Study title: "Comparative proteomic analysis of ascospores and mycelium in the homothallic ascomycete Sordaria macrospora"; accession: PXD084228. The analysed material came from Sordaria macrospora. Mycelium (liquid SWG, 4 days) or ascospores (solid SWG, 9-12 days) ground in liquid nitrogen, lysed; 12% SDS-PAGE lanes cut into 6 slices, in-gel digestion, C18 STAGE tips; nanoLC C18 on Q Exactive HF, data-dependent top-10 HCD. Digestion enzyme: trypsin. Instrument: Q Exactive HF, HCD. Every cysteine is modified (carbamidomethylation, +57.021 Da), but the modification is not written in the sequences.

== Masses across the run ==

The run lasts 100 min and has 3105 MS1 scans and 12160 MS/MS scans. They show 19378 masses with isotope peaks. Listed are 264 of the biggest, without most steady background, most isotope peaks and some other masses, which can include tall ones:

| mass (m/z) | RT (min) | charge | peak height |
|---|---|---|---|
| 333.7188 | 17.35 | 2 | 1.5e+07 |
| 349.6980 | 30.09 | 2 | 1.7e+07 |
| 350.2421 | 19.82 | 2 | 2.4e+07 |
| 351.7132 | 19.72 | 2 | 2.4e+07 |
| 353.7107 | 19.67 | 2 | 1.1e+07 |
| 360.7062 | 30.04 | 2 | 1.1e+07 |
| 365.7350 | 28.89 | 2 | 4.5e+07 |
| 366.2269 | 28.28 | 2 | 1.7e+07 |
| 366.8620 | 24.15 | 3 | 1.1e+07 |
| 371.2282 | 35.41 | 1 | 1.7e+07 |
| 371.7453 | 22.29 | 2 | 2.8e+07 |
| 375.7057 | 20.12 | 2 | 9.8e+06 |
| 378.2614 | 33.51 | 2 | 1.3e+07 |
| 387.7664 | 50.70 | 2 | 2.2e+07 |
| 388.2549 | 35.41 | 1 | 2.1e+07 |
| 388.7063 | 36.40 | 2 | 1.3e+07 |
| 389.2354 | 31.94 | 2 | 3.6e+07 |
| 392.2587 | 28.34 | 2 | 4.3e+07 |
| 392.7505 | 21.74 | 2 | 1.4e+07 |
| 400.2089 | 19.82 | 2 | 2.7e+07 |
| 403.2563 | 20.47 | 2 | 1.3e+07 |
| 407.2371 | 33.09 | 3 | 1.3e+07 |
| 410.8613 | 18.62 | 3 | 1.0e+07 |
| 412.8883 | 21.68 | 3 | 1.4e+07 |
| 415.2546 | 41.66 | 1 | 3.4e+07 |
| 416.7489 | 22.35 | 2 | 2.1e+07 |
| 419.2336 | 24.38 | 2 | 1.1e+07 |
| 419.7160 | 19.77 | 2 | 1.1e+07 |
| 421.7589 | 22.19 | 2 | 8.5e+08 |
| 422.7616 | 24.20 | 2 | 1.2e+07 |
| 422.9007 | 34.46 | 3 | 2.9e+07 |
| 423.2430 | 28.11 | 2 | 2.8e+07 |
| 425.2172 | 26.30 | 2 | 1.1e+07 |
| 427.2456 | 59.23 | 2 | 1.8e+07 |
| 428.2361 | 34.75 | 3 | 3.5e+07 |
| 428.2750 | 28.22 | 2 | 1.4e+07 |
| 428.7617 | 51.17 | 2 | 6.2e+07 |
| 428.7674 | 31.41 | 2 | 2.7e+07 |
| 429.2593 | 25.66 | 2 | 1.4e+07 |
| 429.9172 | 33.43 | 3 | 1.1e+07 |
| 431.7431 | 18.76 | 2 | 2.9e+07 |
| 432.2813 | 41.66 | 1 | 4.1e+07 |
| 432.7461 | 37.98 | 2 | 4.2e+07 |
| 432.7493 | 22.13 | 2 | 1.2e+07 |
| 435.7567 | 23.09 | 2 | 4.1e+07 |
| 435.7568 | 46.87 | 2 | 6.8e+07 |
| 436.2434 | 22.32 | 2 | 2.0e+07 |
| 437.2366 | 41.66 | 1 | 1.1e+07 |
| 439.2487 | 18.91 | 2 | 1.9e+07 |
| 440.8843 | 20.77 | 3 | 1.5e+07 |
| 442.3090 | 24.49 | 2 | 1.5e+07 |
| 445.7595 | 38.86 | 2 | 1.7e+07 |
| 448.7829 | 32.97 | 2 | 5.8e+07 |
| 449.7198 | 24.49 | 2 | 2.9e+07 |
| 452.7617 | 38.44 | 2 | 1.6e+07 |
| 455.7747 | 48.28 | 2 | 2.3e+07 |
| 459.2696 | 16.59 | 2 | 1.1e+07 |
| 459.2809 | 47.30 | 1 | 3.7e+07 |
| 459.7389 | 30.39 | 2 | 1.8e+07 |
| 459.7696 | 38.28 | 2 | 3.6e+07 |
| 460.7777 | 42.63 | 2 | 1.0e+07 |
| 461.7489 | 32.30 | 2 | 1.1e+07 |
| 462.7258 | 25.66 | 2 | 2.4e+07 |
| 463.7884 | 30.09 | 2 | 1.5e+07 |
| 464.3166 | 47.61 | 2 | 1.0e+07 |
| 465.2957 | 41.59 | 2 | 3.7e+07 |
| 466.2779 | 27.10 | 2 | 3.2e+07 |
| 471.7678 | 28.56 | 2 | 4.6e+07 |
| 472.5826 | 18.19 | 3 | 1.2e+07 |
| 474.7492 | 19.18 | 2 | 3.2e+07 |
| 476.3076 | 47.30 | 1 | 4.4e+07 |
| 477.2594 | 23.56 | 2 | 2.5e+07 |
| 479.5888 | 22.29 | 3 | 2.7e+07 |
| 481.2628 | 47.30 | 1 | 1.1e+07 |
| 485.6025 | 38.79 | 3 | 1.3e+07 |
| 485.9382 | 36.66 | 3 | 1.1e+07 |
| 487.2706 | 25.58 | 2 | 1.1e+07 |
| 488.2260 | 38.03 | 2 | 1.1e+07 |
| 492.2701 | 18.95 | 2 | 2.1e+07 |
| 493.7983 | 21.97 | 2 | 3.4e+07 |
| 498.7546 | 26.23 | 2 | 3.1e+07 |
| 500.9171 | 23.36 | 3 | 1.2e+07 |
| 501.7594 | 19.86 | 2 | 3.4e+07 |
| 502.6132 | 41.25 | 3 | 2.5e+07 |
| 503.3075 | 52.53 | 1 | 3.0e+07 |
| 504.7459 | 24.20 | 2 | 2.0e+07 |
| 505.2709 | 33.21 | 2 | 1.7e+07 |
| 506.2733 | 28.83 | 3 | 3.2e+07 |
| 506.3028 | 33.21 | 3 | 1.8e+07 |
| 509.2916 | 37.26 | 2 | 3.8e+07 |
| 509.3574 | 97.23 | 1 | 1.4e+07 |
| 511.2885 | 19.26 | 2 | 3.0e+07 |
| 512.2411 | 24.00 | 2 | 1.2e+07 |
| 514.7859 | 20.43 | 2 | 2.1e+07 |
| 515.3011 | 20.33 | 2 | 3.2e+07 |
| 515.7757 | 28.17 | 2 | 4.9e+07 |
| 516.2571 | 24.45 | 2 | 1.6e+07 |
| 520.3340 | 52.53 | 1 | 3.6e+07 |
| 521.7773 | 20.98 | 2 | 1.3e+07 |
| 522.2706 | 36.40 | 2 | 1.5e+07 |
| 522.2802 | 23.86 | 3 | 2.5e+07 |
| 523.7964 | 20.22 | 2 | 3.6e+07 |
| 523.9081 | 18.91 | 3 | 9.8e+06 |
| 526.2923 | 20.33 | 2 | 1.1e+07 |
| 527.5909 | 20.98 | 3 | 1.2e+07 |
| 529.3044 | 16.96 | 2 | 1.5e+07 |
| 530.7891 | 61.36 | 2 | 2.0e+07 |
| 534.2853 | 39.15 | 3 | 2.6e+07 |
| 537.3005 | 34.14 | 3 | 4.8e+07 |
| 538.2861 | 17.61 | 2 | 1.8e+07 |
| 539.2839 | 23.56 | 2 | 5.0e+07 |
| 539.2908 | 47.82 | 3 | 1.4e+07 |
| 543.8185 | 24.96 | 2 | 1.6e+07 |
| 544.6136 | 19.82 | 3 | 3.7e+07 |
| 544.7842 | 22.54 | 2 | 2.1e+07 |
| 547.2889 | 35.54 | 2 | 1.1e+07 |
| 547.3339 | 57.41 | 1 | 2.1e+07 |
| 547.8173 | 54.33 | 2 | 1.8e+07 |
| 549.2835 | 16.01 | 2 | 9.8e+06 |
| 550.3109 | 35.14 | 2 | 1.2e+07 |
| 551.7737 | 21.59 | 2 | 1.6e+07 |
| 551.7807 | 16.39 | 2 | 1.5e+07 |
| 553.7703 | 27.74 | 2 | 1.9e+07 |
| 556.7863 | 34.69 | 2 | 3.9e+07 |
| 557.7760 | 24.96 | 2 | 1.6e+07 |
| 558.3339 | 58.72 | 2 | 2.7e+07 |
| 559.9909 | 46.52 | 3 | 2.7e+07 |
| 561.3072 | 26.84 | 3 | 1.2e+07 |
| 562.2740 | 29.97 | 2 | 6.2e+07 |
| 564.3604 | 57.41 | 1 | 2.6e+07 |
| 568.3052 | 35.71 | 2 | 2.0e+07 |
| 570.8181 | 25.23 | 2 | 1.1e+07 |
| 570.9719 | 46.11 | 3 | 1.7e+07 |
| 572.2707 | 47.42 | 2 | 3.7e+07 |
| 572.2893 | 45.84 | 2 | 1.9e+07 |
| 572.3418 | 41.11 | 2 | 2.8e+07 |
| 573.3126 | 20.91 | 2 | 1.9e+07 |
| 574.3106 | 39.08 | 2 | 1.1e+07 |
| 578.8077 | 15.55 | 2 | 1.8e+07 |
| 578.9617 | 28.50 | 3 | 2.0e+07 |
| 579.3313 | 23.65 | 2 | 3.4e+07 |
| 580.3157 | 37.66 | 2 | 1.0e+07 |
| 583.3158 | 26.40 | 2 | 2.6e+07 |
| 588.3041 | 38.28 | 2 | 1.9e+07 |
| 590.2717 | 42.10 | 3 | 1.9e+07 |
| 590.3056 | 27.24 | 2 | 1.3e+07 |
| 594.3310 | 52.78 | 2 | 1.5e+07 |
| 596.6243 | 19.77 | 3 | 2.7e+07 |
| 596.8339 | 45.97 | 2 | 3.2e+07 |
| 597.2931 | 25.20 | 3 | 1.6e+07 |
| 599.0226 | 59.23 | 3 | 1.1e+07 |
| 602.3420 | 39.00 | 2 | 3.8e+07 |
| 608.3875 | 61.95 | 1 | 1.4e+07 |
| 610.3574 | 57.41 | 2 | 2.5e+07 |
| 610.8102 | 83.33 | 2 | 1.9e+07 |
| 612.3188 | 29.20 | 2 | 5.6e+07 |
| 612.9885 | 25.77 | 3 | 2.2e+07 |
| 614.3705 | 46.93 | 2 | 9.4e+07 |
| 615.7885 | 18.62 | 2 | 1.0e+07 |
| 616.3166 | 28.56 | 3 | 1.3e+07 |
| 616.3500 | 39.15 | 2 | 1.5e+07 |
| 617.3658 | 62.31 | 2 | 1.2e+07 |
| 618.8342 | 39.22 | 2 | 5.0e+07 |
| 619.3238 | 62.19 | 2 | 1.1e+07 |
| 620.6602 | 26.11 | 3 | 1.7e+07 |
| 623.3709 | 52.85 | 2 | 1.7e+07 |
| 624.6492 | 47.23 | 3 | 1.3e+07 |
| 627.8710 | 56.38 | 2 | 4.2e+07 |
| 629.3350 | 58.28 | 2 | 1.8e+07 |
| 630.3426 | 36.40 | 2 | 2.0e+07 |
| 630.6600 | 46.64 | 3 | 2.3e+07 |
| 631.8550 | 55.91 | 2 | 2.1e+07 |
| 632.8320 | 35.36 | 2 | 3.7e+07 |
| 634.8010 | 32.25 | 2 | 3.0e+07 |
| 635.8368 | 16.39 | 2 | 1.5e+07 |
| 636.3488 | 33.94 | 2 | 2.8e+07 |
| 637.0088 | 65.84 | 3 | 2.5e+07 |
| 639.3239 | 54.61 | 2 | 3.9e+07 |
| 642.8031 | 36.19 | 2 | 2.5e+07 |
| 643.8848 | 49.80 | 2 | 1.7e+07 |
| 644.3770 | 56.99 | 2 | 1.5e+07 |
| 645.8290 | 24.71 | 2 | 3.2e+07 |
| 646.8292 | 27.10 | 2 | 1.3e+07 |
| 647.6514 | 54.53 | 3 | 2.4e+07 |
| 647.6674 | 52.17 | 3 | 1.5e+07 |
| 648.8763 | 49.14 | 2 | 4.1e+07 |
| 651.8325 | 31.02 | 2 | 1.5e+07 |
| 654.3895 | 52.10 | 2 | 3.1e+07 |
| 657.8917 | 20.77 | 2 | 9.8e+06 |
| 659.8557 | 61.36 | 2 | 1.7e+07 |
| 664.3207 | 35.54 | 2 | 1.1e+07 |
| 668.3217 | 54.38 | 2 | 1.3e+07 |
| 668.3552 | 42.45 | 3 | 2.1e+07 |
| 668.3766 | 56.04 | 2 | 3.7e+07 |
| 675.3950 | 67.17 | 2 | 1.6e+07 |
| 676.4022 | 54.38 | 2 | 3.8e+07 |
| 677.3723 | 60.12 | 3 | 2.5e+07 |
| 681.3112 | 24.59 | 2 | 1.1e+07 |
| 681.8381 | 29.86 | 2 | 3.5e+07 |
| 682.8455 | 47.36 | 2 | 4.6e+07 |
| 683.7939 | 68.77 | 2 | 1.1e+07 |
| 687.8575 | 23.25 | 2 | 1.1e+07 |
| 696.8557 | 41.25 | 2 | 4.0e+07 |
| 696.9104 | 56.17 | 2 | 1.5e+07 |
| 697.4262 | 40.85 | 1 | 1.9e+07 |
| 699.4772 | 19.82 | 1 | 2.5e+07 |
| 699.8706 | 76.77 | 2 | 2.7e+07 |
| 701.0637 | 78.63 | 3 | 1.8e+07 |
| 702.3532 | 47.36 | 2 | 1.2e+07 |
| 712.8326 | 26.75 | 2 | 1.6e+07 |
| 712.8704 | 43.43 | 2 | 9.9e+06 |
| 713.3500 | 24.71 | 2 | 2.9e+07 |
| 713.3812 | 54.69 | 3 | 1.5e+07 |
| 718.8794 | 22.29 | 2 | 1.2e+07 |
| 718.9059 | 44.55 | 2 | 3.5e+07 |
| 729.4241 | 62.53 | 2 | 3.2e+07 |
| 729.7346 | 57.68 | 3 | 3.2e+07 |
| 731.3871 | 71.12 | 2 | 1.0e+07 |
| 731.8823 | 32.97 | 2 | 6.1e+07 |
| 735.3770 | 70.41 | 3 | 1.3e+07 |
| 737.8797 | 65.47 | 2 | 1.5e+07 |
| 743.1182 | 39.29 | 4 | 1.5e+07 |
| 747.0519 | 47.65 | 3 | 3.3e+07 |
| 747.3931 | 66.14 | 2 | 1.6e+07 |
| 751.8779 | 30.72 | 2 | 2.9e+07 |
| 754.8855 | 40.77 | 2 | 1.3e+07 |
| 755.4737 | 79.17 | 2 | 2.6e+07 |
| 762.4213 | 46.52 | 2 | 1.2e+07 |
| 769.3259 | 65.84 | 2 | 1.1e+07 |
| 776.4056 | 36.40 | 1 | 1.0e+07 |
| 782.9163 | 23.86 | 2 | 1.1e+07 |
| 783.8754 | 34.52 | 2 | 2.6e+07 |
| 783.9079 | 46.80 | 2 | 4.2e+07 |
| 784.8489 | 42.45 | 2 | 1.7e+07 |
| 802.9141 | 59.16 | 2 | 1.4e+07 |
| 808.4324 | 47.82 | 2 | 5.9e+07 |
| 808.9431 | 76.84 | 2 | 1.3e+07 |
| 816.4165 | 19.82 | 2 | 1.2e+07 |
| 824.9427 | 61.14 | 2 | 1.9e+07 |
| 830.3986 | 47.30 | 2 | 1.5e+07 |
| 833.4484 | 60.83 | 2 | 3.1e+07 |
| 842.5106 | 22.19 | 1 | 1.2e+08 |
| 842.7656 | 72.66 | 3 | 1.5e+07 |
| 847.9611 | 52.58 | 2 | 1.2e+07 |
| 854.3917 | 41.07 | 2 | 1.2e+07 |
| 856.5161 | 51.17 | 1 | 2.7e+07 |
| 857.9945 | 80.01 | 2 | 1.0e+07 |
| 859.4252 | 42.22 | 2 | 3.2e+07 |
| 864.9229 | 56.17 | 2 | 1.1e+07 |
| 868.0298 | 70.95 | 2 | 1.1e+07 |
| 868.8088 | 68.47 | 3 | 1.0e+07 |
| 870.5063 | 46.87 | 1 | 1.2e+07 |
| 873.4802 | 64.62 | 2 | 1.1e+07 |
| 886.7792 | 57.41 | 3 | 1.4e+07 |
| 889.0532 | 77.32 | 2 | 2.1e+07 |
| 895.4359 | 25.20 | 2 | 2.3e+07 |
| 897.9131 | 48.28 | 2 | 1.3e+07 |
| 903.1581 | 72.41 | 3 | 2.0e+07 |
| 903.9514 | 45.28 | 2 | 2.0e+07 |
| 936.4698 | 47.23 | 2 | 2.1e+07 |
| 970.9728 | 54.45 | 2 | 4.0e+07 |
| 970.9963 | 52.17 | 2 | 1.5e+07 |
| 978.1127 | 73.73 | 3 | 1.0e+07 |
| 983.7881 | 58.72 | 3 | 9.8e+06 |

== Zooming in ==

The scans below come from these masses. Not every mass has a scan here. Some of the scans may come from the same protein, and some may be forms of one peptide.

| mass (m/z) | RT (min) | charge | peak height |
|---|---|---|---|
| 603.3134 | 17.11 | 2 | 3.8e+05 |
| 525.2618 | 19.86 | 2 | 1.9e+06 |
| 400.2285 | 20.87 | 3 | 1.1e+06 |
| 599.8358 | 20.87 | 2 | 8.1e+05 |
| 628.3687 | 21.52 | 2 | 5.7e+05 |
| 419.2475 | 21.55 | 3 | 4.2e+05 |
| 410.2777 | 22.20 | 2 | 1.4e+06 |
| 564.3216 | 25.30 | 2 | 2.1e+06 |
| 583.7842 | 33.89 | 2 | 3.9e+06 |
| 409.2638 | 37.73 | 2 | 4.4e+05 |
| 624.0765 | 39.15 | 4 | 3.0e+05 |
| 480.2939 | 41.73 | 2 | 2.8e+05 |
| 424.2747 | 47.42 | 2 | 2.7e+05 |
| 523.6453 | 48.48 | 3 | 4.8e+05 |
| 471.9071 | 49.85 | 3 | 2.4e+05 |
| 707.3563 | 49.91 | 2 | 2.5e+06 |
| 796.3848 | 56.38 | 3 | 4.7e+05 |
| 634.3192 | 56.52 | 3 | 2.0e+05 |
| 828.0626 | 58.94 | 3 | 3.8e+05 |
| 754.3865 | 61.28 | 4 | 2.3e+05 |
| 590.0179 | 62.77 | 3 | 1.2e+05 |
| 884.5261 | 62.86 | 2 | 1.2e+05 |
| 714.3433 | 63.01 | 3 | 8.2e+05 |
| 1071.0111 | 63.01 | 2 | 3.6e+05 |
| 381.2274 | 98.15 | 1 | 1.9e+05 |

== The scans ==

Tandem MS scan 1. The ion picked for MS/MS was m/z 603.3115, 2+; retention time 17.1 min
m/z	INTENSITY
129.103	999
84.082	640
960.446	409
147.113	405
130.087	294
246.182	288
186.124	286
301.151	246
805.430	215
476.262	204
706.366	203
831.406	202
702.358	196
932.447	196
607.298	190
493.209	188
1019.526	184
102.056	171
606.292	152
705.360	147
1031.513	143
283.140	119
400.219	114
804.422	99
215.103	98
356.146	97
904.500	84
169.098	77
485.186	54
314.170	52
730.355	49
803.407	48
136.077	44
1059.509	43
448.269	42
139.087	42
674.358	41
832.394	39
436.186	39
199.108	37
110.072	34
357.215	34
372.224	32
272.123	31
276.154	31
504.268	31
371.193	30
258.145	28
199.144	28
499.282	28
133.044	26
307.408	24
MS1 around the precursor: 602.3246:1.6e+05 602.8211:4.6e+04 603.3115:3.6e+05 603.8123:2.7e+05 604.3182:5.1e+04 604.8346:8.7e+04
Peptide: RYGVPEEEVK, probability 0.99
From: Metallo-beta-lactamase domain-containing protein (SMACR_07748, A0A8S8ZKY6)
Assignments: 147.11 is y1 | 246.18 is y2 | 504.27 is y4 | 476.26 is b4 | 702.36 is b6 | 831.41 is b7 | 960.45 is b8 | 1059.51 is b9 | 129.10 is y1-H2O | 130.09 is y1-NH3 | 357.22 is y3-H2O | 1031.51 is y9-H2O | 448.27 is a4 | 674.36 is a6 | 803.41 is a7 | 932.45 is a8 | 356.15 is internal PEE | 485.19 is internal PEEE | 84.08 is Imm-K-NH3 | 102.06 is Imm-E | 136.08 is Imm-Y

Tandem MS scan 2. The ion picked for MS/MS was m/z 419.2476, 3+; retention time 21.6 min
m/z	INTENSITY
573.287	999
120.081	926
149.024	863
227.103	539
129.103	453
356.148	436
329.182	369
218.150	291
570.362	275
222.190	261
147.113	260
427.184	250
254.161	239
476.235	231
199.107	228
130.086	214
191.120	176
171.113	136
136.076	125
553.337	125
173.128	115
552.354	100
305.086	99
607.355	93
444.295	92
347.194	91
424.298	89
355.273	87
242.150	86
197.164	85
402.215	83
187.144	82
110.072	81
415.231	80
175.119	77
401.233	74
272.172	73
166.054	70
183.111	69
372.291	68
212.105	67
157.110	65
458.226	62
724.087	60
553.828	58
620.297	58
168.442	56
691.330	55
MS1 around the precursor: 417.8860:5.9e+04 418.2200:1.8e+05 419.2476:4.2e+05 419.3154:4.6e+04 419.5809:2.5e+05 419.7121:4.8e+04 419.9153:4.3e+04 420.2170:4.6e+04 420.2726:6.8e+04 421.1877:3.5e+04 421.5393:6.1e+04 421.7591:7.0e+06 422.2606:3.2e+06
Peptide: KLLQSLPEEAK, probability 0.99
From: Metallo-beta-lactamase domain-containing protein (SMACR_07748, A0A8S8ZKY6)
Assignments: 147.11 is y1 | 218.15 is y2 | 347.19 is y3 | 476.24 is y4 | 573.29 is y5 | 355.27 is b3 | 570.36 is b5 | 129.10 is y1-H2O | 130.09 is y1-NH3 | 329.18 is y3-H2O | 458.23 is y4-H2O | 552.35 is b5-H2O | 553.34 is b5-NH3 | 356.15 is internal PEE | 427.18 is internal PEEA

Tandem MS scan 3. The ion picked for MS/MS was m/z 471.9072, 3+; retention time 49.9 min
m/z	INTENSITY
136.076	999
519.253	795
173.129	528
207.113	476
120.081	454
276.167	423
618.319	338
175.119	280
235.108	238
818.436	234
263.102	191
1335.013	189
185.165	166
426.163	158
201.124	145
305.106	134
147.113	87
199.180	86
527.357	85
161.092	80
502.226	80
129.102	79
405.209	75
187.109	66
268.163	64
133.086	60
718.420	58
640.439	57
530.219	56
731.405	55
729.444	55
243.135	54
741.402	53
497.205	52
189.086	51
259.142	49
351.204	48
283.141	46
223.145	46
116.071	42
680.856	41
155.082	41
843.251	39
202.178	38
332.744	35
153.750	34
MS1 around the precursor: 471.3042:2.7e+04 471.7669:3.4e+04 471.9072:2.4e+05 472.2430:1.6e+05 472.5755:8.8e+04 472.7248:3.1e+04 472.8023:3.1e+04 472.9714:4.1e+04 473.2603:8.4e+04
Peptide: AYFDVSLVNETR, probability 0.99
From: Thioredoxin-like fold domain-containing protein (SMACR_05813, A0A8S8ZGF2)
Assignments: 175.12 is y1 | 276.17 is y2 | 405.21 is y3 | 519.25 is y4 | 618.32 is y5 | 731.41 is y6 | 818.44 is y7 | 235.11 is b2 | 497.21 is b4 | 259.14 is y2-NH3 | 502.23 is y4-NH3 | 207.11 is a2 | 173.13 is internal SL-CO | 187.11 is internal VS | 201.12 is internal SL | 263.10 is internal FD | 426.16 is internal YFD | 120.08 is Imm-F | 136.08 is Imm-Y

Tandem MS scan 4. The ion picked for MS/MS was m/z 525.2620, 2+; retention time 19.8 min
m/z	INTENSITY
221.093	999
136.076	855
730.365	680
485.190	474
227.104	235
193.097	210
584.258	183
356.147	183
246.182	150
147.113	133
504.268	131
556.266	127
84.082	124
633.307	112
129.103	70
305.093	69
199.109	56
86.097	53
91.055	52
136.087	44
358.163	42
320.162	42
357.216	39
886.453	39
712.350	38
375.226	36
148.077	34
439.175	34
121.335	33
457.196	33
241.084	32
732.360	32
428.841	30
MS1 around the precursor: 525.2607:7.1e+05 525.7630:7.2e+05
Relative to scan 1, this peptide measures about 156.10 Da lighter. Recurring here: that scan's y1, y2 and y4. Moved by the same mass: that scan's b4 to 320.16 (b3 here).
Peptide: YGVPEEEVK, probability 0.99
From: Metallo-beta-lactamase domain-containing protein (SMACR_07748, A0A8S8ZKY6)
Assignments: 147.11 is y1 | 246.18 is y2 | 375.23 is y3 | 504.27 is y4 | 633.31 is y5 | 730.37 is y6 | 886.45 is y8 | 221.09 is b2 | 320.16 is b3 | 129.10 is y1-H2O | 357.22 is y3-H2O | 712.35 is y6-H2O | 193.10 is a2 | 199.11 is internal PE-CO | 227.10 is internal PE | 356.15 is internal PEE | 358.16 is internal EEV | 485.19 is internal PEEE | 584.26 is internal PEEEV | 84.08 is Imm-K-NH3 | 136.08 is Imm-Y

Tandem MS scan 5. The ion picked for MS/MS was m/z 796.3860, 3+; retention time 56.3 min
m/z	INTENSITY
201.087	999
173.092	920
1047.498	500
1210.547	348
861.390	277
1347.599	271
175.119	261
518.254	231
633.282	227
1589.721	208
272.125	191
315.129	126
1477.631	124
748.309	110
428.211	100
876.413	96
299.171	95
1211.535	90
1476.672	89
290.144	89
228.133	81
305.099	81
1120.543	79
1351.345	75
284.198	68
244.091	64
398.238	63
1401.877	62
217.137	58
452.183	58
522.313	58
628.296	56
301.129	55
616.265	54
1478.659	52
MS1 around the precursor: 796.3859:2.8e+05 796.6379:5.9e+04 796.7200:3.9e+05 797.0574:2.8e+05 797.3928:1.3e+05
Peptide: AEAENLAVIEHYSVLDDVEDR, probability 0.99
From: ER membrane protein complex subunit 3 (SMACR_00242, A0A8S9A820)
Assignments: 175.12 is y1 | 290.14 is y2 | 518.25 is y4 | 633.28 is y5 | 748.31 is y6 | 861.39 is y7 | 1047.50 is y9 | 1210.55 is y10 | 1347.60 is y11 | 1476.67 is y12 | 1589.72 is y13 | 201.09 is b2 | 272.13 is b3 | 628.30 is b6 | 616.27 is y5-NH3 | 173.09 is a2 | 228.13 is internal NL | 244.09 is internal EN | 284.20 is internal LAV | 299.17 is internal NLA | 301.13 is internal HY | 315.13 is internal AEN | 398.24 is internal NLAV | 428.21 is internal AENL

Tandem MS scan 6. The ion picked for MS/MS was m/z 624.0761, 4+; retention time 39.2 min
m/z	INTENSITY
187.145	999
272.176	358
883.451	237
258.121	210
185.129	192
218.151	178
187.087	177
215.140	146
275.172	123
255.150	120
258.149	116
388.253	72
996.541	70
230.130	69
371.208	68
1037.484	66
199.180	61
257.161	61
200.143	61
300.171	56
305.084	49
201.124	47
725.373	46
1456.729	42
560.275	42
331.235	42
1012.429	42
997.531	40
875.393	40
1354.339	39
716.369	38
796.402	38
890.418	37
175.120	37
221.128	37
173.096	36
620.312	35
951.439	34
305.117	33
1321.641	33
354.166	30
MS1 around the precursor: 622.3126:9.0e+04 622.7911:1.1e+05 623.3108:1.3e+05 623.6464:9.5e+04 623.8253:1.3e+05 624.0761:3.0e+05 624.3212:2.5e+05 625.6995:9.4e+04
Peptide: IAWILETHAHADHLSASSYLQK selected as M+2, probability 0.90
From: Metallo-beta-lactamase domain-containing protein (SMACR_07748, A0A8S8ZKY6)
Assignments: 275.17 is y2 | 388.25 is y3 | 725.37 is y6 | 883.45 is y8 | 996.54 is y9 | 1456.73 is y13 | 185.13 is b2 | 371.21 is b3 | 257.16 is y2-H2O | 258.15 is y2-NH3

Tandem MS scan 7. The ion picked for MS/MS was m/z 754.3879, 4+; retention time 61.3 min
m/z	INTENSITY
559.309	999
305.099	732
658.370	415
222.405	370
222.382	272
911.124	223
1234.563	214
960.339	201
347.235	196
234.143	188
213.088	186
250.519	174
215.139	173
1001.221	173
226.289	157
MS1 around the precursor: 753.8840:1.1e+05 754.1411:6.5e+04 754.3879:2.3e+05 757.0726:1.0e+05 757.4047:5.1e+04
Peptide: DLPDHPQPSPLVHAPDQPNWLVPDLSK selected as M+2, probability 0.45 / DLPDHPQPSPLVHAPDQPN[Deamidated]WLVPDLSK selected as M+1, probability 0.10
The extra dalton could be deamidation or an isotope peak.
From: Mediator of RNA polymerase II transcription subunit 18 (MED18, A0A8S8ZHE7), if the peptide is right
Assignments for the first candidate: 234.14 is y2 | 347.24 is y3 | 559.31 is y5 | 658.37 is y6

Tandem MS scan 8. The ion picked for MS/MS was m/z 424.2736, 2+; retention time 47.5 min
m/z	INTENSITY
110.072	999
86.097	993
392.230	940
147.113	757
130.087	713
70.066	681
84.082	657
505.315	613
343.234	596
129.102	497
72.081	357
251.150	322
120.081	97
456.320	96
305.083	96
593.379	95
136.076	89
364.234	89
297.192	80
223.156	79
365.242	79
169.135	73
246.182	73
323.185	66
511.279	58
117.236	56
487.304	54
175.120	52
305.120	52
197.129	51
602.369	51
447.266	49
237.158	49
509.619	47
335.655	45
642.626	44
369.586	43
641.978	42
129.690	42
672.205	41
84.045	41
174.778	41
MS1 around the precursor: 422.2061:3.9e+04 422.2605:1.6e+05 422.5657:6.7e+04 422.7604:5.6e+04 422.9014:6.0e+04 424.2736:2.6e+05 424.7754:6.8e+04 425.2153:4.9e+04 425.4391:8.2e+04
Peptide: [Formyl]-LLHLPVK, probability 0.85
From: Metallo-beta-lactamase domain-containing protein (SMACR_07748, A0A8S8ZKY6)
Assignments: 147.11 is y1 | 246.18 is y2 | 343.23 is y3 | 456.32 is y4 | 593.38 is y5 | 297.19 is y5^2+ | 392.23 is b3 | 505.32 is b4 | 602.37 is b5 | 129.10 is y1-H2O | 130.09 is y1-NH3 | 237.16 is b2-H2O | 487.30 is b4-H2O | 364.23 is a3 | 169.14 is internal PV-CO | 197.13 is internal PV | 223.16 is internal LH-CO | 251.15 is internal LH | 70.07 is Imm-P | 72.08 is Imm-V | 84.08 is Imm-K-NH3 | 86.10 is Imm-L/I | 110.07 is Imm-H

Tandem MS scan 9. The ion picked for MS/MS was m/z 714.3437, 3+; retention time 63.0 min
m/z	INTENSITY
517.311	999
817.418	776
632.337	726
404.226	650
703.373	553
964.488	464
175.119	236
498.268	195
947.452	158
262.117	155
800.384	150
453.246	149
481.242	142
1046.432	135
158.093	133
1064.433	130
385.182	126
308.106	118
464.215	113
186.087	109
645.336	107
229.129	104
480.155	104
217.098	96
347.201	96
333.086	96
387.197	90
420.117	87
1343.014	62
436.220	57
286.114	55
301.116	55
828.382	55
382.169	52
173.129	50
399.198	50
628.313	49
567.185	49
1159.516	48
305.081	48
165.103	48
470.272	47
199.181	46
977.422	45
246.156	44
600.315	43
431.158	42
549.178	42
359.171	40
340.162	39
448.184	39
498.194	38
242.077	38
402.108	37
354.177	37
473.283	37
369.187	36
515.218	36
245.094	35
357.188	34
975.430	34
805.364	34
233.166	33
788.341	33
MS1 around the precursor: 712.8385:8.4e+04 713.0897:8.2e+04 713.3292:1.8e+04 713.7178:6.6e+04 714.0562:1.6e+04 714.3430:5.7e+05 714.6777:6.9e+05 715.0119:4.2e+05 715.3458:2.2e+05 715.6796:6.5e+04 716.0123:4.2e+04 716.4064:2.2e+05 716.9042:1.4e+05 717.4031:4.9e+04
Peptide: IGNNVFCGDSLFNADIGTAR, probability 0.99
From: Metallo-beta-lactamase domain-containing protein (SMACR_07748, A0A8S8ZKY6)
Assignments: 175.12 is y1 | 246.16 is y2 | 347.20 is y3 | 404.23 is y4 | 517.31 is y5 | 632.34 is y6 | 703.37 is y7 | 817.42 is y8 | 964.49 is y9 | 399.20 is b4 | 498.27 is b5 | 645.34 is b6 | 805.36 is b7 | 977.42 is b9 | 158.09 is y1-NH3 | 229.13 is y2-NH3 | 165.10 is y3-H2O^2+ | 387.20 is y4-NH3 | 800.38 is y8-NH3 | 947.45 is y9-NH3 | 382.17 is b4-NH3 | 481.24 is b5-NH3 | 628.31 is b6-NH3 | 788.34 is b7-NH3 | 1046.43 is b10-H2O | 1159.52 is b11-H2O | 470.27 is a5 | 186.09 is internal NA | 262.12 is internal FN | 286.11 is internal GNN | 301.12 is internal NAD | 308.11 is internal FC | 333.09 is internal CGD | 385.18 is internal GNNV | 420.12 is internal CGDS | 448.18 is internal FNAD | 480.16 is internal FCGD

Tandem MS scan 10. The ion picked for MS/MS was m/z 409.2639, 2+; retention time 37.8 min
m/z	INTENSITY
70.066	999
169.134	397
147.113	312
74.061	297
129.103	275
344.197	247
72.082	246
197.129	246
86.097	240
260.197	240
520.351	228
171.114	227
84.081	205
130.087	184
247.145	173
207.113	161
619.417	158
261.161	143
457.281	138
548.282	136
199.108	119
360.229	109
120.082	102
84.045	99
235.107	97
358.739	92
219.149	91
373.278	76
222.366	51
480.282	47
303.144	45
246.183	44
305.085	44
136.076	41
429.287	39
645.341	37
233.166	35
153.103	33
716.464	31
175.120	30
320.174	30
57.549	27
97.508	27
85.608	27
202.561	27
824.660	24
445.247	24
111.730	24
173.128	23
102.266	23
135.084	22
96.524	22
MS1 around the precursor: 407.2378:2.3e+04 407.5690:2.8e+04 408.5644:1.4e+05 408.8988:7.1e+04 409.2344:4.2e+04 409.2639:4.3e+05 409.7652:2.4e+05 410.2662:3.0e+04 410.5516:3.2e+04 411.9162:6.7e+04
Peptide: TPVFLLK, probability 0.99
From: Tetrapyrrole biosynthesis uroporphyrinogen III synthase domain-containing protein (SMACR_03490, A0A8S8ZJ85)
Assignments: 147.11 is y1 | 260.20 is y2 | 373.28 is y3 | 520.35 is y4 | 619.42 is y5 | 716.46 is y6 | 358.74 is y6^2+ | 199.11 is b2 | 445.25 is b4 | 129.10 is y1-H2O | 130.09 is y1-NH3 | 74.06 is a1 | 171.11 is a2 | 169.13 is internal PV-CO | 197.13 is internal PV | 219.15 is internal VF-CO | 233.17 is internal FL-CO | 247.15 is internal VF | 261.16 is internal FL | 344.20 is internal PVF | 360.23 is internal VFL | 457.28 is internal PVFL | 70.07 is Imm-P | 72.08 is Imm-V | 84.08 is Imm-K-NH3 | 86.10 is Imm-L/I | 120.08 is Imm-F

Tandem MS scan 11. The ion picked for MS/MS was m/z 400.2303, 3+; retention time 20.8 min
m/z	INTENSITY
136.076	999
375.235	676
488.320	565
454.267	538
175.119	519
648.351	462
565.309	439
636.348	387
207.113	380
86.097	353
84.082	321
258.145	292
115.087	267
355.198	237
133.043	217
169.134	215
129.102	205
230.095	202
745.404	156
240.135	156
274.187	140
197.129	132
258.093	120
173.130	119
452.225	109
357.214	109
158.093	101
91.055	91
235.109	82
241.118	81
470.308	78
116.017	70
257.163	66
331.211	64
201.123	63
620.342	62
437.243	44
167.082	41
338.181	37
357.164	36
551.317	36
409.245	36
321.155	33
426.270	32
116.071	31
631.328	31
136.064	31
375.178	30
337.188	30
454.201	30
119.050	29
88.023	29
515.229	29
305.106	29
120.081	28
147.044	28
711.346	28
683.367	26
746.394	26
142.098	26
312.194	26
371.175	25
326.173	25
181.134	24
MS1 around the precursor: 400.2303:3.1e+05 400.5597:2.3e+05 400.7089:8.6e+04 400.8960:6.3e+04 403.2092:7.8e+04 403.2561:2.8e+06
Peptide: KEPVPCLTVR, probability 0.90
From: Metallo-beta-lactamase domain-containing protein (SMACR_07748, A0A8S8ZKY6)
Assignments: 175.12 is y1 | 274.19 is y2 | 375.24 is y3 | 488.32 is y4 | 648.35 is y5 | 745.40 is y6 | 258.15 is b2 | 355.20 is b3 | 454.27 is b4 | 551.32 is b5 | 711.35 is b6 | 158.09 is y1-NH3 | 257.16 is y2-NH3 | 470.31 is y4-H2O | 631.33 is y5-NH3 | 240.14 is b2-H2O | 241.12 is b2-NH3 | 337.19 is b3-H2O | 437.24 is b4-NH3 | 426.27 is a4 | 169.13 is internal PV-CO | 173.13 is internal TV-CO | 197.13 is internal PV | 201.12 is internal TV | 230.10 is internal PC-CO | 258.09 is internal PC | 326.17 is internal EPV | 371.18 is internal PCL | 84.08 is Imm-K-NH3 | 86.10 is Imm-L/I | 133.04 is Imm-C(cam)

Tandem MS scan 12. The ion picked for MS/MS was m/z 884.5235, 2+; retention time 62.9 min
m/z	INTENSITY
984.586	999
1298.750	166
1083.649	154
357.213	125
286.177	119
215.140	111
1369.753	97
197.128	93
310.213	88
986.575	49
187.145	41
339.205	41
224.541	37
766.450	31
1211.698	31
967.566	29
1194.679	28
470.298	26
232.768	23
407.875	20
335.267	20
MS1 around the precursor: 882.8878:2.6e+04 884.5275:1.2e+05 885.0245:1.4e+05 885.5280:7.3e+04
Peptide: ITLAASQVPGINTLITR, probability 0.90
From: Golgi SNAP receptor complex member 1 (SMACR_04363, A0A8S9A498)
Assignments: 984.59 is y9 | 1083.65 is y10 | 1211.70 is y11 | 1298.75 is y12 | 1369.75 is y13 | 215.14 is b2 | 470.30 is b5 | 967.57 is y9-NH3 | 1194.68 is y11-NH3 | 197.13 is b2-H2O | 310.21 is b3-H2O | 766.45 is b8-H2O | 187.15 is a2 | 286.18 is internal TLA | 357.21 is internal TLAA

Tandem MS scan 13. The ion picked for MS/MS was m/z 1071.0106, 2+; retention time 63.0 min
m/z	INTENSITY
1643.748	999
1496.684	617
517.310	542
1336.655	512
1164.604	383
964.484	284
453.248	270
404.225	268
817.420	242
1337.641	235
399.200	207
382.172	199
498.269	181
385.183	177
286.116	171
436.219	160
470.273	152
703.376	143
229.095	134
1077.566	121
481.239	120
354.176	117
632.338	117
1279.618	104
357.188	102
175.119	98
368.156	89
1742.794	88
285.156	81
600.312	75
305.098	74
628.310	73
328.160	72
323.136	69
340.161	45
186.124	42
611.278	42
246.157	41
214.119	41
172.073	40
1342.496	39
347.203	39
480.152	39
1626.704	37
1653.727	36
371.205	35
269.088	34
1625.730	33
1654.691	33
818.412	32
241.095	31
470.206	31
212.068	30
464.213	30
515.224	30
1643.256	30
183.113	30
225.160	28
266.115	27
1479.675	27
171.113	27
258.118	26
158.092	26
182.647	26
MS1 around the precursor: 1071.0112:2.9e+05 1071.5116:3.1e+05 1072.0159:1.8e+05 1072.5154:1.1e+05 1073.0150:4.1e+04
Same neutral mass as scan 9, at another charge and at about the same time. The peaks in common include scan 9's y2, y3, y4, y5, y6, y7, y8 and y9.
Peptide: IGNNVFCGDSLFNADIGTAR, probability 0.99
From: Metallo-beta-lactamase domain-containing protein (SMACR_07748, A0A8S8ZKY6)
Assignments: 175.12 is y1 | 246.16 is y2 | 347.20 is y3 | 404.23 is y4 | 517.31 is y5 | 632.34 is y6 | 703.38 is y7 | 817.42 is y8 | 964.48 is y9 | 1077.57 is y10 | 1164.60 is y11 | 1279.62 is y12 | 1336.66 is y13 | 1496.68 is y14 | 1643.75 is y15 | 171.11 is b2 | 285.16 is b3 | 399.20 is b4 | 498.27 is b5 | 158.09 is y1-NH3 | 1625.73 is y15-H2O | 382.17 is b4-NH3 | 481.24 is b5-NH3 | 628.31 is b6-NH3 | 371.21 is a4 | 470.27 is a5 | 172.07 is internal GN | 186.12 is internal NV-CO | 214.12 is internal NV | 229.10 is internal NN | 286.12 is internal GNN | 328.16 is internal NNV | 385.18 is internal GNNV | 480.15 is internal FCGD

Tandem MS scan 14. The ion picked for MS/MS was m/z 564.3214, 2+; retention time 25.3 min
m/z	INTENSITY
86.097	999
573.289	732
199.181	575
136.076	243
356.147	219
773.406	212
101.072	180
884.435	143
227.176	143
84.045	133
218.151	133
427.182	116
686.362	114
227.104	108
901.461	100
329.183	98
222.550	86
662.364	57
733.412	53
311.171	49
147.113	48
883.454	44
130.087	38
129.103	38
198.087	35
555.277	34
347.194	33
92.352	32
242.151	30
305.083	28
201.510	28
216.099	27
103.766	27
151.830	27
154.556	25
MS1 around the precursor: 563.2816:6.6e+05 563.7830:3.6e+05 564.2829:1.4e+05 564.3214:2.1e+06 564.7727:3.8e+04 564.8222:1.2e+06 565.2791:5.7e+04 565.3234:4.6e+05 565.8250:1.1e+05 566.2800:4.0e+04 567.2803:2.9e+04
Compared with scan 2, the neutral mass is about 128.09 Da lighter. The peaks in common include scan 2's y1, y2, y3 and y5. Moved by the same mass: that scan's b3 to 227.18 (b2 here).
Peptide: LLQSLPEEAK, probability 0.99
From: Metallo-beta-lactamase domain-containing protein (SMACR_07748, A0A8S8ZKY6)
Assignments: 147.11 is y1 | 218.15 is y2 | 347.19 is y3 | 573.29 is y5 | 773.41 is y7 | 901.46 is y8 | 227.18 is b2 | 129.10 is y1-H2O | 130.09 is y1-NH3 | 329.18 is y3-H2O | 555.28 is y5-H2O | 883.45 is y8-H2O | 884.44 is y8-NH3 | 199.18 is a2 | 198.09 is internal QS-H2O | 216.10 is internal QS | 227.10 is internal PE | 242.15 is internal LQ | 356.15 is internal PEE | 427.18 is internal PEEA | 84.05 is Imm-E-H2O | 86.10 is Imm-L/I | 101.07 is Imm-Q

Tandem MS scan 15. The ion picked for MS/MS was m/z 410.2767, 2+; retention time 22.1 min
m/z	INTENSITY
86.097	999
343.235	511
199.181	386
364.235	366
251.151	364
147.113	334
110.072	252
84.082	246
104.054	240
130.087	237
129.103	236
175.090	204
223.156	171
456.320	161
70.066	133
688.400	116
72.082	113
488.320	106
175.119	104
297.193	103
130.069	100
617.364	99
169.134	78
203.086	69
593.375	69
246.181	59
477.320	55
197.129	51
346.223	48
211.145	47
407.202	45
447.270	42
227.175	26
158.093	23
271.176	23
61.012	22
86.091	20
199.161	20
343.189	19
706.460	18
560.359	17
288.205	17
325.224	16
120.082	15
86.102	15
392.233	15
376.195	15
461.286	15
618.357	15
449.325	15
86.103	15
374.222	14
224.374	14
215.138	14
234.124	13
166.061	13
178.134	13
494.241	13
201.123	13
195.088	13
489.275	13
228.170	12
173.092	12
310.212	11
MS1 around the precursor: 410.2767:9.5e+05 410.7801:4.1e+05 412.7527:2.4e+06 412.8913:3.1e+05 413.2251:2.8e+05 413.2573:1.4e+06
Relative to scan 8, this peptide measures about 27.99 Da lighter. Recurring here: that scan's y1, y2, y3, y4, y5 and y5^2+. Shifted by that mass: scan 8's b3 to 364.24, b4 to 477.32.
Peptide: LLHLPVK, probability 0.99
From: Metallo-beta-lactamase domain-containing protein (SMACR_07748, A0A8S8ZKY6)
Assignments: 147.11 is y1 | 246.18 is y2 | 343.24 is y3 | 456.32 is y4 | 593.38 is y5 | 297.19 is y5^2+ | 706.46 is y6 | 227.18 is b2 | 364.24 is b3 | 477.32 is b4 | 129.10 is y1-H2O | 130.09 is y1-NH3 | 228.17 is y2-H2O | 325.22 is y3-H2O | 346.22 is b3-H2O | 199.18 is a2 | 449.33 is a4 | 169.13 is internal PV-CO | 197.13 is internal PV | 211.15 is internal LP | 223.16 is internal LH-CO | 251.15 is internal LH | 310.21 is internal LPV | 447.27 is internal HLPV | 461.29 is internal LHLP | 70.07 is Imm-P | 72.08 is Imm-V | 84.08 is Imm-K-NH3 | 86.10 is Imm-L/I | 110.07 is Imm-H

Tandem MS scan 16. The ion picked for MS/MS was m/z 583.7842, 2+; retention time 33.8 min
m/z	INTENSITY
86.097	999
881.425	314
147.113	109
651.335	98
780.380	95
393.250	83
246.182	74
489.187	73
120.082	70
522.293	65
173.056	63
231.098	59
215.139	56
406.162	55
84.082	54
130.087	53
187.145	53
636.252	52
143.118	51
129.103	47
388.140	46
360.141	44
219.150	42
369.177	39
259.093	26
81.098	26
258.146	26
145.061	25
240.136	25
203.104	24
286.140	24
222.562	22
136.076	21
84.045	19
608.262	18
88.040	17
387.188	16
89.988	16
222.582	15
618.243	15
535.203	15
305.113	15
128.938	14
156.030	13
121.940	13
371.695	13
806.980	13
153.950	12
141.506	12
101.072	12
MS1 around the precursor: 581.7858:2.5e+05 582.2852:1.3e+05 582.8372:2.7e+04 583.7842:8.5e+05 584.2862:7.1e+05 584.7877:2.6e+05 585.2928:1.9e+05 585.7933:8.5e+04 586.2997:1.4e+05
Peptide: DGITEEEFVK, probability 0.99
From: Metallo-beta-lactamase domain-containing protein (SMACR_07748, A0A8S8ZKY6)
Assignments: 147.11 is y1 | 246.18 is y2 | 393.25 is y3 | 522.29 is y4 | 651.34 is y5 | 780.38 is y6 | 881.43 is y7 | 173.06 is b2 | 286.14 is b3 | 387.19 is b4 | 129.10 is y1-H2O | 130.09 is y1-NH3 | 369.18 is b4-H2O | 88.04 is a1 | 145.06 is a2 | 258.15 is a3 | 187.15 is internal IT-CO | 203.10 is internal TE-CO | 215.14 is internal IT | 231.10 is internal TE | 259.09 is internal EE | 360.14 is internal TEE | 406.16 is internal EEF | 489.19 is internal TEEE | 535.20 is internal EEEF | 84.05 is Imm-E-H2O | 84.08 is Imm-K-NH3 | 86.10 is Imm-L/I | 120.08 is Imm-F

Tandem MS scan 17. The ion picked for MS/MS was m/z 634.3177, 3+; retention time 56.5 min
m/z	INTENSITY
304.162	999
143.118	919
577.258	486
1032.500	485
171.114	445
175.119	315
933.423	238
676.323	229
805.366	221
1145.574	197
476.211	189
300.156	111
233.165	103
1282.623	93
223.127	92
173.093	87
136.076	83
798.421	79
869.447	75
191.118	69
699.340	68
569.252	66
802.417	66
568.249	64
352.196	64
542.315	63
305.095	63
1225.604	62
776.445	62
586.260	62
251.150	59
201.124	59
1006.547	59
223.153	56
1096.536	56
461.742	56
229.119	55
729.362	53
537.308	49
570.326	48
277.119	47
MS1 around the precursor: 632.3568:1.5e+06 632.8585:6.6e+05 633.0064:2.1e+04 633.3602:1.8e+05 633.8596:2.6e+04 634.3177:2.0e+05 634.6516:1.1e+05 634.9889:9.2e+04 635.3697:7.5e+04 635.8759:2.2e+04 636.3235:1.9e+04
Peptide: AVEAFTHLVQEVTGDER, probability 0.99
From: Tetrapyrrole biosynthesis uroporphyrinogen III synthase domain-containing protein (SMACR_03490, A0A8S8ZJ85)
Assignments: 175.12 is y1 | 304.16 is y2 | 476.21 is y4 | 577.26 is y5 | 676.32 is y6 | 805.37 is y7 | 933.42 is y8 | 1032.50 is y9 | 1145.57 is y10 | 1282.62 is y11 | 171.11 is b2 | 300.16 is b3 | 869.45 is b8 | 1225.60 is b11 | 143.12 is a2 | 201.12 is internal VT | 223.15 is internal HL-CO | 229.12 is internal VE | 251.15 is internal HL | 352.20 is internal THL

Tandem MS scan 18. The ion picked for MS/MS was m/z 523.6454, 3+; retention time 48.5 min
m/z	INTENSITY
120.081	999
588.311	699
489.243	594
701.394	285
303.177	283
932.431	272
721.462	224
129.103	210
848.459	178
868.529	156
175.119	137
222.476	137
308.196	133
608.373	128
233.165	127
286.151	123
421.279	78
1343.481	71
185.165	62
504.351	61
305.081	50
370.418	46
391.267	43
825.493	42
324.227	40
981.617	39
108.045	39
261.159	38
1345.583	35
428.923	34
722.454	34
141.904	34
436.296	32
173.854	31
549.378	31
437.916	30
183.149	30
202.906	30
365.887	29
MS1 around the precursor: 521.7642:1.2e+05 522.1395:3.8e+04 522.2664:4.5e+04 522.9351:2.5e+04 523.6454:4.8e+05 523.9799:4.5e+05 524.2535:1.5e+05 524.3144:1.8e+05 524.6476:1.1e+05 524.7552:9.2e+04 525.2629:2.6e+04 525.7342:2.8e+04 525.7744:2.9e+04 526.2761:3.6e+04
Peptide: ATKPPLLFLVGEQR, probability 0.99
From: Tetrapyrrole biosynthesis uroporphyrinogen III synthase domain-containing protein (SMACR_03490, A0A8S8ZJ85)
Assignments: 175.12 is y1 | 303.18 is y2 | 489.24 is y4 | 588.31 is y5 | 701.39 is y6 | 848.46 is y7 | 608.37 is b6 | 721.46 is b7 | 868.53 is b8 | 981.62 is b9 | 286.15 is y2-NH3 | 233.17 is internal LF-CO | 261.16 is internal LF | 308.20 is internal PPL | 324.23 is internal PLL | 421.28 is internal PPLL | 436.30 is internal KPPL | 120.08 is Imm-F

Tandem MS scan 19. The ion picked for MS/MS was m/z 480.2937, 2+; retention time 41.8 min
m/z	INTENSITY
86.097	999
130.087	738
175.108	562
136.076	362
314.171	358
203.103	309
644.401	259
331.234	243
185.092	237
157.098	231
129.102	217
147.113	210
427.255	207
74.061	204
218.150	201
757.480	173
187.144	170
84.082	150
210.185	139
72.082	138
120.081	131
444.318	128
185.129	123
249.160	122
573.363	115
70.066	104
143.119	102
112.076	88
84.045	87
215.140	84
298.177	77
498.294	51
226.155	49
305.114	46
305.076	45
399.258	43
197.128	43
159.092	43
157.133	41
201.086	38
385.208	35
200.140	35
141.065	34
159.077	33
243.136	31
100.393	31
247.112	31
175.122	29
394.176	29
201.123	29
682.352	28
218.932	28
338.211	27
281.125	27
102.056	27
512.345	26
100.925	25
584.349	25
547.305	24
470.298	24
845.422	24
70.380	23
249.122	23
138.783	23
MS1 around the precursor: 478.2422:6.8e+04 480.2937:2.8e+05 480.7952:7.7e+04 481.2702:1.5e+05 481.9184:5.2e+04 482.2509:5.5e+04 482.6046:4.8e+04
Peptide: TTLAEILAK, probability 0.99
From: Phosphoribulokinase/uridine kinase domain-containing protein (SMACR_05577, A0A8S8ZCX4)
Assignments: 147.11 is y1 | 218.15 is y2 | 331.23 is y3 | 444.32 is y4 | 573.36 is y5 | 644.40 is y6 | 757.48 is y7 | 203.10 is b2 | 129.10 is y1-H2O | 130.09 is y1-NH3 | 200.14 is y2-H2O | 201.12 is y2-NH3 | 185.09 is b2-H2O | 298.18 is b3-H2O | 74.06 is a1 | 175.11 is a2 | 157.13 is internal LA-CO | 185.13 is internal LA | 187.14 is internal TL-CO | 197.13 is internal TL-H2O | 201.09 is internal AE | 215.14 is internal TL | 243.14 is internal EI | 314.17 is internal LAE | 427.26 is internal LAEI | 84.05 is Imm-E-H2O | 84.08 is Imm-K-NH3 | 86.10 is Imm-L/I | 102.06 is Imm-E

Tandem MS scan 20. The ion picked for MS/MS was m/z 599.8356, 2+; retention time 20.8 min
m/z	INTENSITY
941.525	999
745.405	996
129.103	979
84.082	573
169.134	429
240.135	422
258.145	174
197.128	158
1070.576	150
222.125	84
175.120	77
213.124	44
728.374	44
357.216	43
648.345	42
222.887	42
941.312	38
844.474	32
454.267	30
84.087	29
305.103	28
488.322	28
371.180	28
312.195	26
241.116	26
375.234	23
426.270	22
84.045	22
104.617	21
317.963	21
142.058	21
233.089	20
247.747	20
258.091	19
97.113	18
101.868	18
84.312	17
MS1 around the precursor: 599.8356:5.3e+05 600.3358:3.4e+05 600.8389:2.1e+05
Same neutral mass as scan 11, at another charge and at about the same time. Recurring here: that scan's b2, b4, y1, y3, y4, y5 and y6.
Peptide: KEPVPCLTVR, probability 0.99
From: Metallo-beta-lactamase domain-containing protein (SMACR_07748, A0A8S8ZKY6)
Assignments: 175.12 is y1 | 375.23 is y3 | 488.32 is y4 | 648.35 is y5 | 745.41 is y6 | 844.47 is y7 | 941.53 is y8 | 1070.58 is y9 | 258.15 is b2 | 454.27 is b4 | 728.37 is y6-NH3 | 240.14 is b2-H2O | 241.12 is b2-NH3 | 426.27 is a4 | 169.13 is internal PV-CO | 197.13 is internal PV | 258.09 is internal PC | 84.05 is Imm-E-H2O | 84.08 is Imm-K-NH3

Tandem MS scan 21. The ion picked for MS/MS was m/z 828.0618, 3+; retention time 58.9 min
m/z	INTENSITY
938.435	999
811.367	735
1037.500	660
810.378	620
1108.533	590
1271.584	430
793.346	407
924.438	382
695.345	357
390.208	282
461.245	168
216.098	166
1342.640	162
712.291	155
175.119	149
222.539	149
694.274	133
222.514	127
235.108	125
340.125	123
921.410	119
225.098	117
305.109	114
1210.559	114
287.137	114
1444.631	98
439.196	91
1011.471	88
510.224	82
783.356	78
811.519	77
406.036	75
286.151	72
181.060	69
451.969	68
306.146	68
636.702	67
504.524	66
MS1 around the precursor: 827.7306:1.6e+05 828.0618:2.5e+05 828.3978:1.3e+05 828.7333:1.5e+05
Peptide: SHDVADSVLSQAYAVQDSFASQR selected as M+1, probability 0.99
From: Golgi SNAP receptor complex member 1 (SMACR_04363, A0A8S9A498)
Assignments: 175.12 is y1 | 390.21 is y3 | 461.25 is y4 | 695.35 is y6 | 810.38 is y7 | 938.44 is y8 | 1037.50 is y9 | 1108.53 is y10 | 1271.58 is y11 | 1342.64 is y12 | 225.10 is b2 | 340.13 is b3 | 439.20 is b4 | 510.22 is b5 | 712.29 is b7 | 811.37 is b8 | 924.44 is b9 | 1011.47 is b10 | 1210.56 is b12 | 286.15 is y2-NH3 | 921.41 is y8-NH3 | 694.27 is b7-H2O | 793.35 is b8-H2O | 783.36 is a8 | 216.10 is internal SQ | 235.11 is internal AY | 306.15 is internal AYA

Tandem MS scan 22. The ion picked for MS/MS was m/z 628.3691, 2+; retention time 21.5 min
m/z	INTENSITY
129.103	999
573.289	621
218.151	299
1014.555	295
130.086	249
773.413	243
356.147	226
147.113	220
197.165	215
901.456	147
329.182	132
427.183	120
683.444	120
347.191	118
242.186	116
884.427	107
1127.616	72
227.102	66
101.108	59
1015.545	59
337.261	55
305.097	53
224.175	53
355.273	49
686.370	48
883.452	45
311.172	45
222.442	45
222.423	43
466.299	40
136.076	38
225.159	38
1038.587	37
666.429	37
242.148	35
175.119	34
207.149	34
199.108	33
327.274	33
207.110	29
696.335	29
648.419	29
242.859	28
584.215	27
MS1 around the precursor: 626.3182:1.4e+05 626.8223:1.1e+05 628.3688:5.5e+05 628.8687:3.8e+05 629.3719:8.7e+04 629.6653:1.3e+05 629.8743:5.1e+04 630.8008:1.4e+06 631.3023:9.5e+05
Same neutral mass as scan 2, at another charge and at about the same time. Recurring here: scan 2's b3, y1, y2, y3 and y5.
Peptide: KLLQSLPEEAK, probability 0.99
From: Metallo-beta-lactamase domain-containing protein (SMACR_07748, A0A8S8ZKY6)
Assignments: 147.11 is y1 | 218.15 is y2 | 347.19 is y3 | 573.29 is y5 | 686.37 is y6 | 773.41 is y7 | 901.46 is y8 | 1014.56 is y9 | 1127.62 is y10 | 242.19 is b2 | 355.27 is b3 | 683.44 is b6 | 1038.59 is b9 | 129.10 is y1-H2O | 130.09 is y1-NH3 | 329.18 is y3-H2O | 883.45 is y8-H2O | 884.43 is y8-NH3 | 224.18 is b2-H2O | 225.16 is b2-NH3 | 337.26 is b3-H2O | 466.30 is b4-NH3 | 666.43 is b6-NH3 | 101.11 is a1 | 327.27 is a3 | 199.11 is internal PE-CO | 227.10 is internal PE | 242.15 is internal LQ | 356.15 is internal PEE | 427.18 is internal PEEA

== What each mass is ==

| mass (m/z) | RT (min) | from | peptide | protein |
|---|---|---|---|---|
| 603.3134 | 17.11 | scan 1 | RYGVPEEEVK | Metallo-beta-lactamase domain-containing protein (A0A8S8ZKY6) |
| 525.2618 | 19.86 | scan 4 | YGVPEEEVK | Metallo-beta-lactamase domain-containing protein (A0A8S8ZKY6) |
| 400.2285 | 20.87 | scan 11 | KEPVPCLTVR | Metallo-beta-lactamase domain-containing protein (A0A8S8ZKY6) |
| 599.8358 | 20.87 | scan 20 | KEPVPCLTVR | Metallo-beta-lactamase domain-containing protein (A0A8S8ZKY6) |
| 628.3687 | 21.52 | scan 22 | KLLQSLPEEAK | Metallo-beta-lactamase domain-containing protein (A0A8S8ZKY6) |
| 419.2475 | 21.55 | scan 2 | KLLQSLPEEAK | Metallo-beta-lactamase domain-containing protein (A0A8S8ZKY6) |
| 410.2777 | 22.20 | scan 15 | LLHLPVK | Metallo-beta-lactamase domain-containing protein (A0A8S8ZKY6) |
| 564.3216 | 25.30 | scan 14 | LLQSLPEEAK | Metallo-beta-lactamase domain-containing protein (A0A8S8ZKY6) |
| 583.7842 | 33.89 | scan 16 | DGITEEEFVK | Metallo-beta-lactamase domain-containing protein (A0A8S8ZKY6) |
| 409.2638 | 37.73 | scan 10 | TPVFLLK | Tetrapyrrole biosynthesis uroporphyrinogen III synthase domain-containing protein (A0A8S8ZJ85) |
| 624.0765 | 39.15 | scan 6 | IAWILETHAHADHLSASSYLQK selected as M+2 | Metallo-beta-lactamase domain-containing protein (A0A8S8ZKY6) |
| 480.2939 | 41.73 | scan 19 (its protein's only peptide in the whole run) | TTLAEILAK | Phosphoribulokinase/uridine kinase domain-containing protein (A0A8S8ZCX4) (rests on one peptide) |
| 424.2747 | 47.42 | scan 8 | [Formyl]-LLHLPVK | Metallo-beta-lactamase domain-containing protein (A0A8S8ZKY6) |
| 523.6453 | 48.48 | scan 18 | ATKPPLLFLVGEQR | Tetrapyrrole biosynthesis uroporphyrinogen III synthase domain-containing protein (A0A8S8ZJ85) |
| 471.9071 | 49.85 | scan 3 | AYFDVSLVNETR | Thioredoxin-like fold domain-containing protein (A0A8S8ZGF2) |
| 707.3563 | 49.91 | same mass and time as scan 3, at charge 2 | AYFDVSLVNETR | Thioredoxin-like fold domain-containing protein (A0A8S8ZGF2) |
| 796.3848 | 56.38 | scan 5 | AEAENLAVIEHYSVLDDVEDR | ER membrane protein complex subunit 3 (A0A8S9A820) |
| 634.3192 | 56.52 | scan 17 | AVEAFTHLVQEVTGDER | Tetrapyrrole biosynthesis uroporphyrinogen III synthase domain-containing protein (A0A8S8ZJ85) |
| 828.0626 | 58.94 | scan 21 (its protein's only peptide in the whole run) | SHDVADSVLSQAYAVQDSFASQR selected as M+1 | Golgi SNAP receptor complex member 1 (A0A8S9A498) (rests on one peptide) |
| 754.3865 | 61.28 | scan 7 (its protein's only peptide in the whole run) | DLPDHPQPSPLVHAPDQPNWLVPDLSK selected as M+2 (only a guess) | MED18, if the peptide is right (rests on one peptide) |
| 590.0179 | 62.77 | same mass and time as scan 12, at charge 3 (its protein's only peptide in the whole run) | ITLAASQVPGINTLITR | Golgi SNAP receptor complex member 1 (A0A8S9A498) (rests on one peptide) |
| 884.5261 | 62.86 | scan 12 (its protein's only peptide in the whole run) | ITLAASQVPGINTLITR | Golgi SNAP receptor complex member 1 (A0A8S9A498) (rests on one peptide) |
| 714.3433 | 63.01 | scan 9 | IGNNVFCGDSLFNADIGTAR | Metallo-beta-lactamase domain-containing protein (A0A8S8ZKY6) |
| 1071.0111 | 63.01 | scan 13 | IGNNVFCGDSLFNADIGTAR | Metallo-beta-lactamase domain-containing protein (A0A8S8ZKY6) |
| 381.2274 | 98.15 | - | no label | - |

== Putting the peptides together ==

- Scans 1, 2, 4, 6, 8, 9, 11, 13, 14, 15, 16, 20 and 22: 9 peptides of Metallo-beta-lactamase domain-containing protein (SMACR_07748, A0A8S8ZKY6). These scans cover residues 167-188, 191-200, 237-256, 273-283, 296-305, 316-325 and 363-369 of its 376 residues.
- Scans 10, 17 and 18: 3 peptides of Tetrapyrrole biosynthesis uroporphyrinogen III synthase domain-containing protein (SMACR_03490, A0A8S8ZJ85). These scans cover residues 5-11, 80-96 and 154-167 of its 303 residues.
- Scans 12 and 21: 2 peptides of Golgi SNAP receptor complex member 1 (SMACR_04363, A0A8S9A498). These scans cover residues 152-174 and 184-200 of its 227 residues.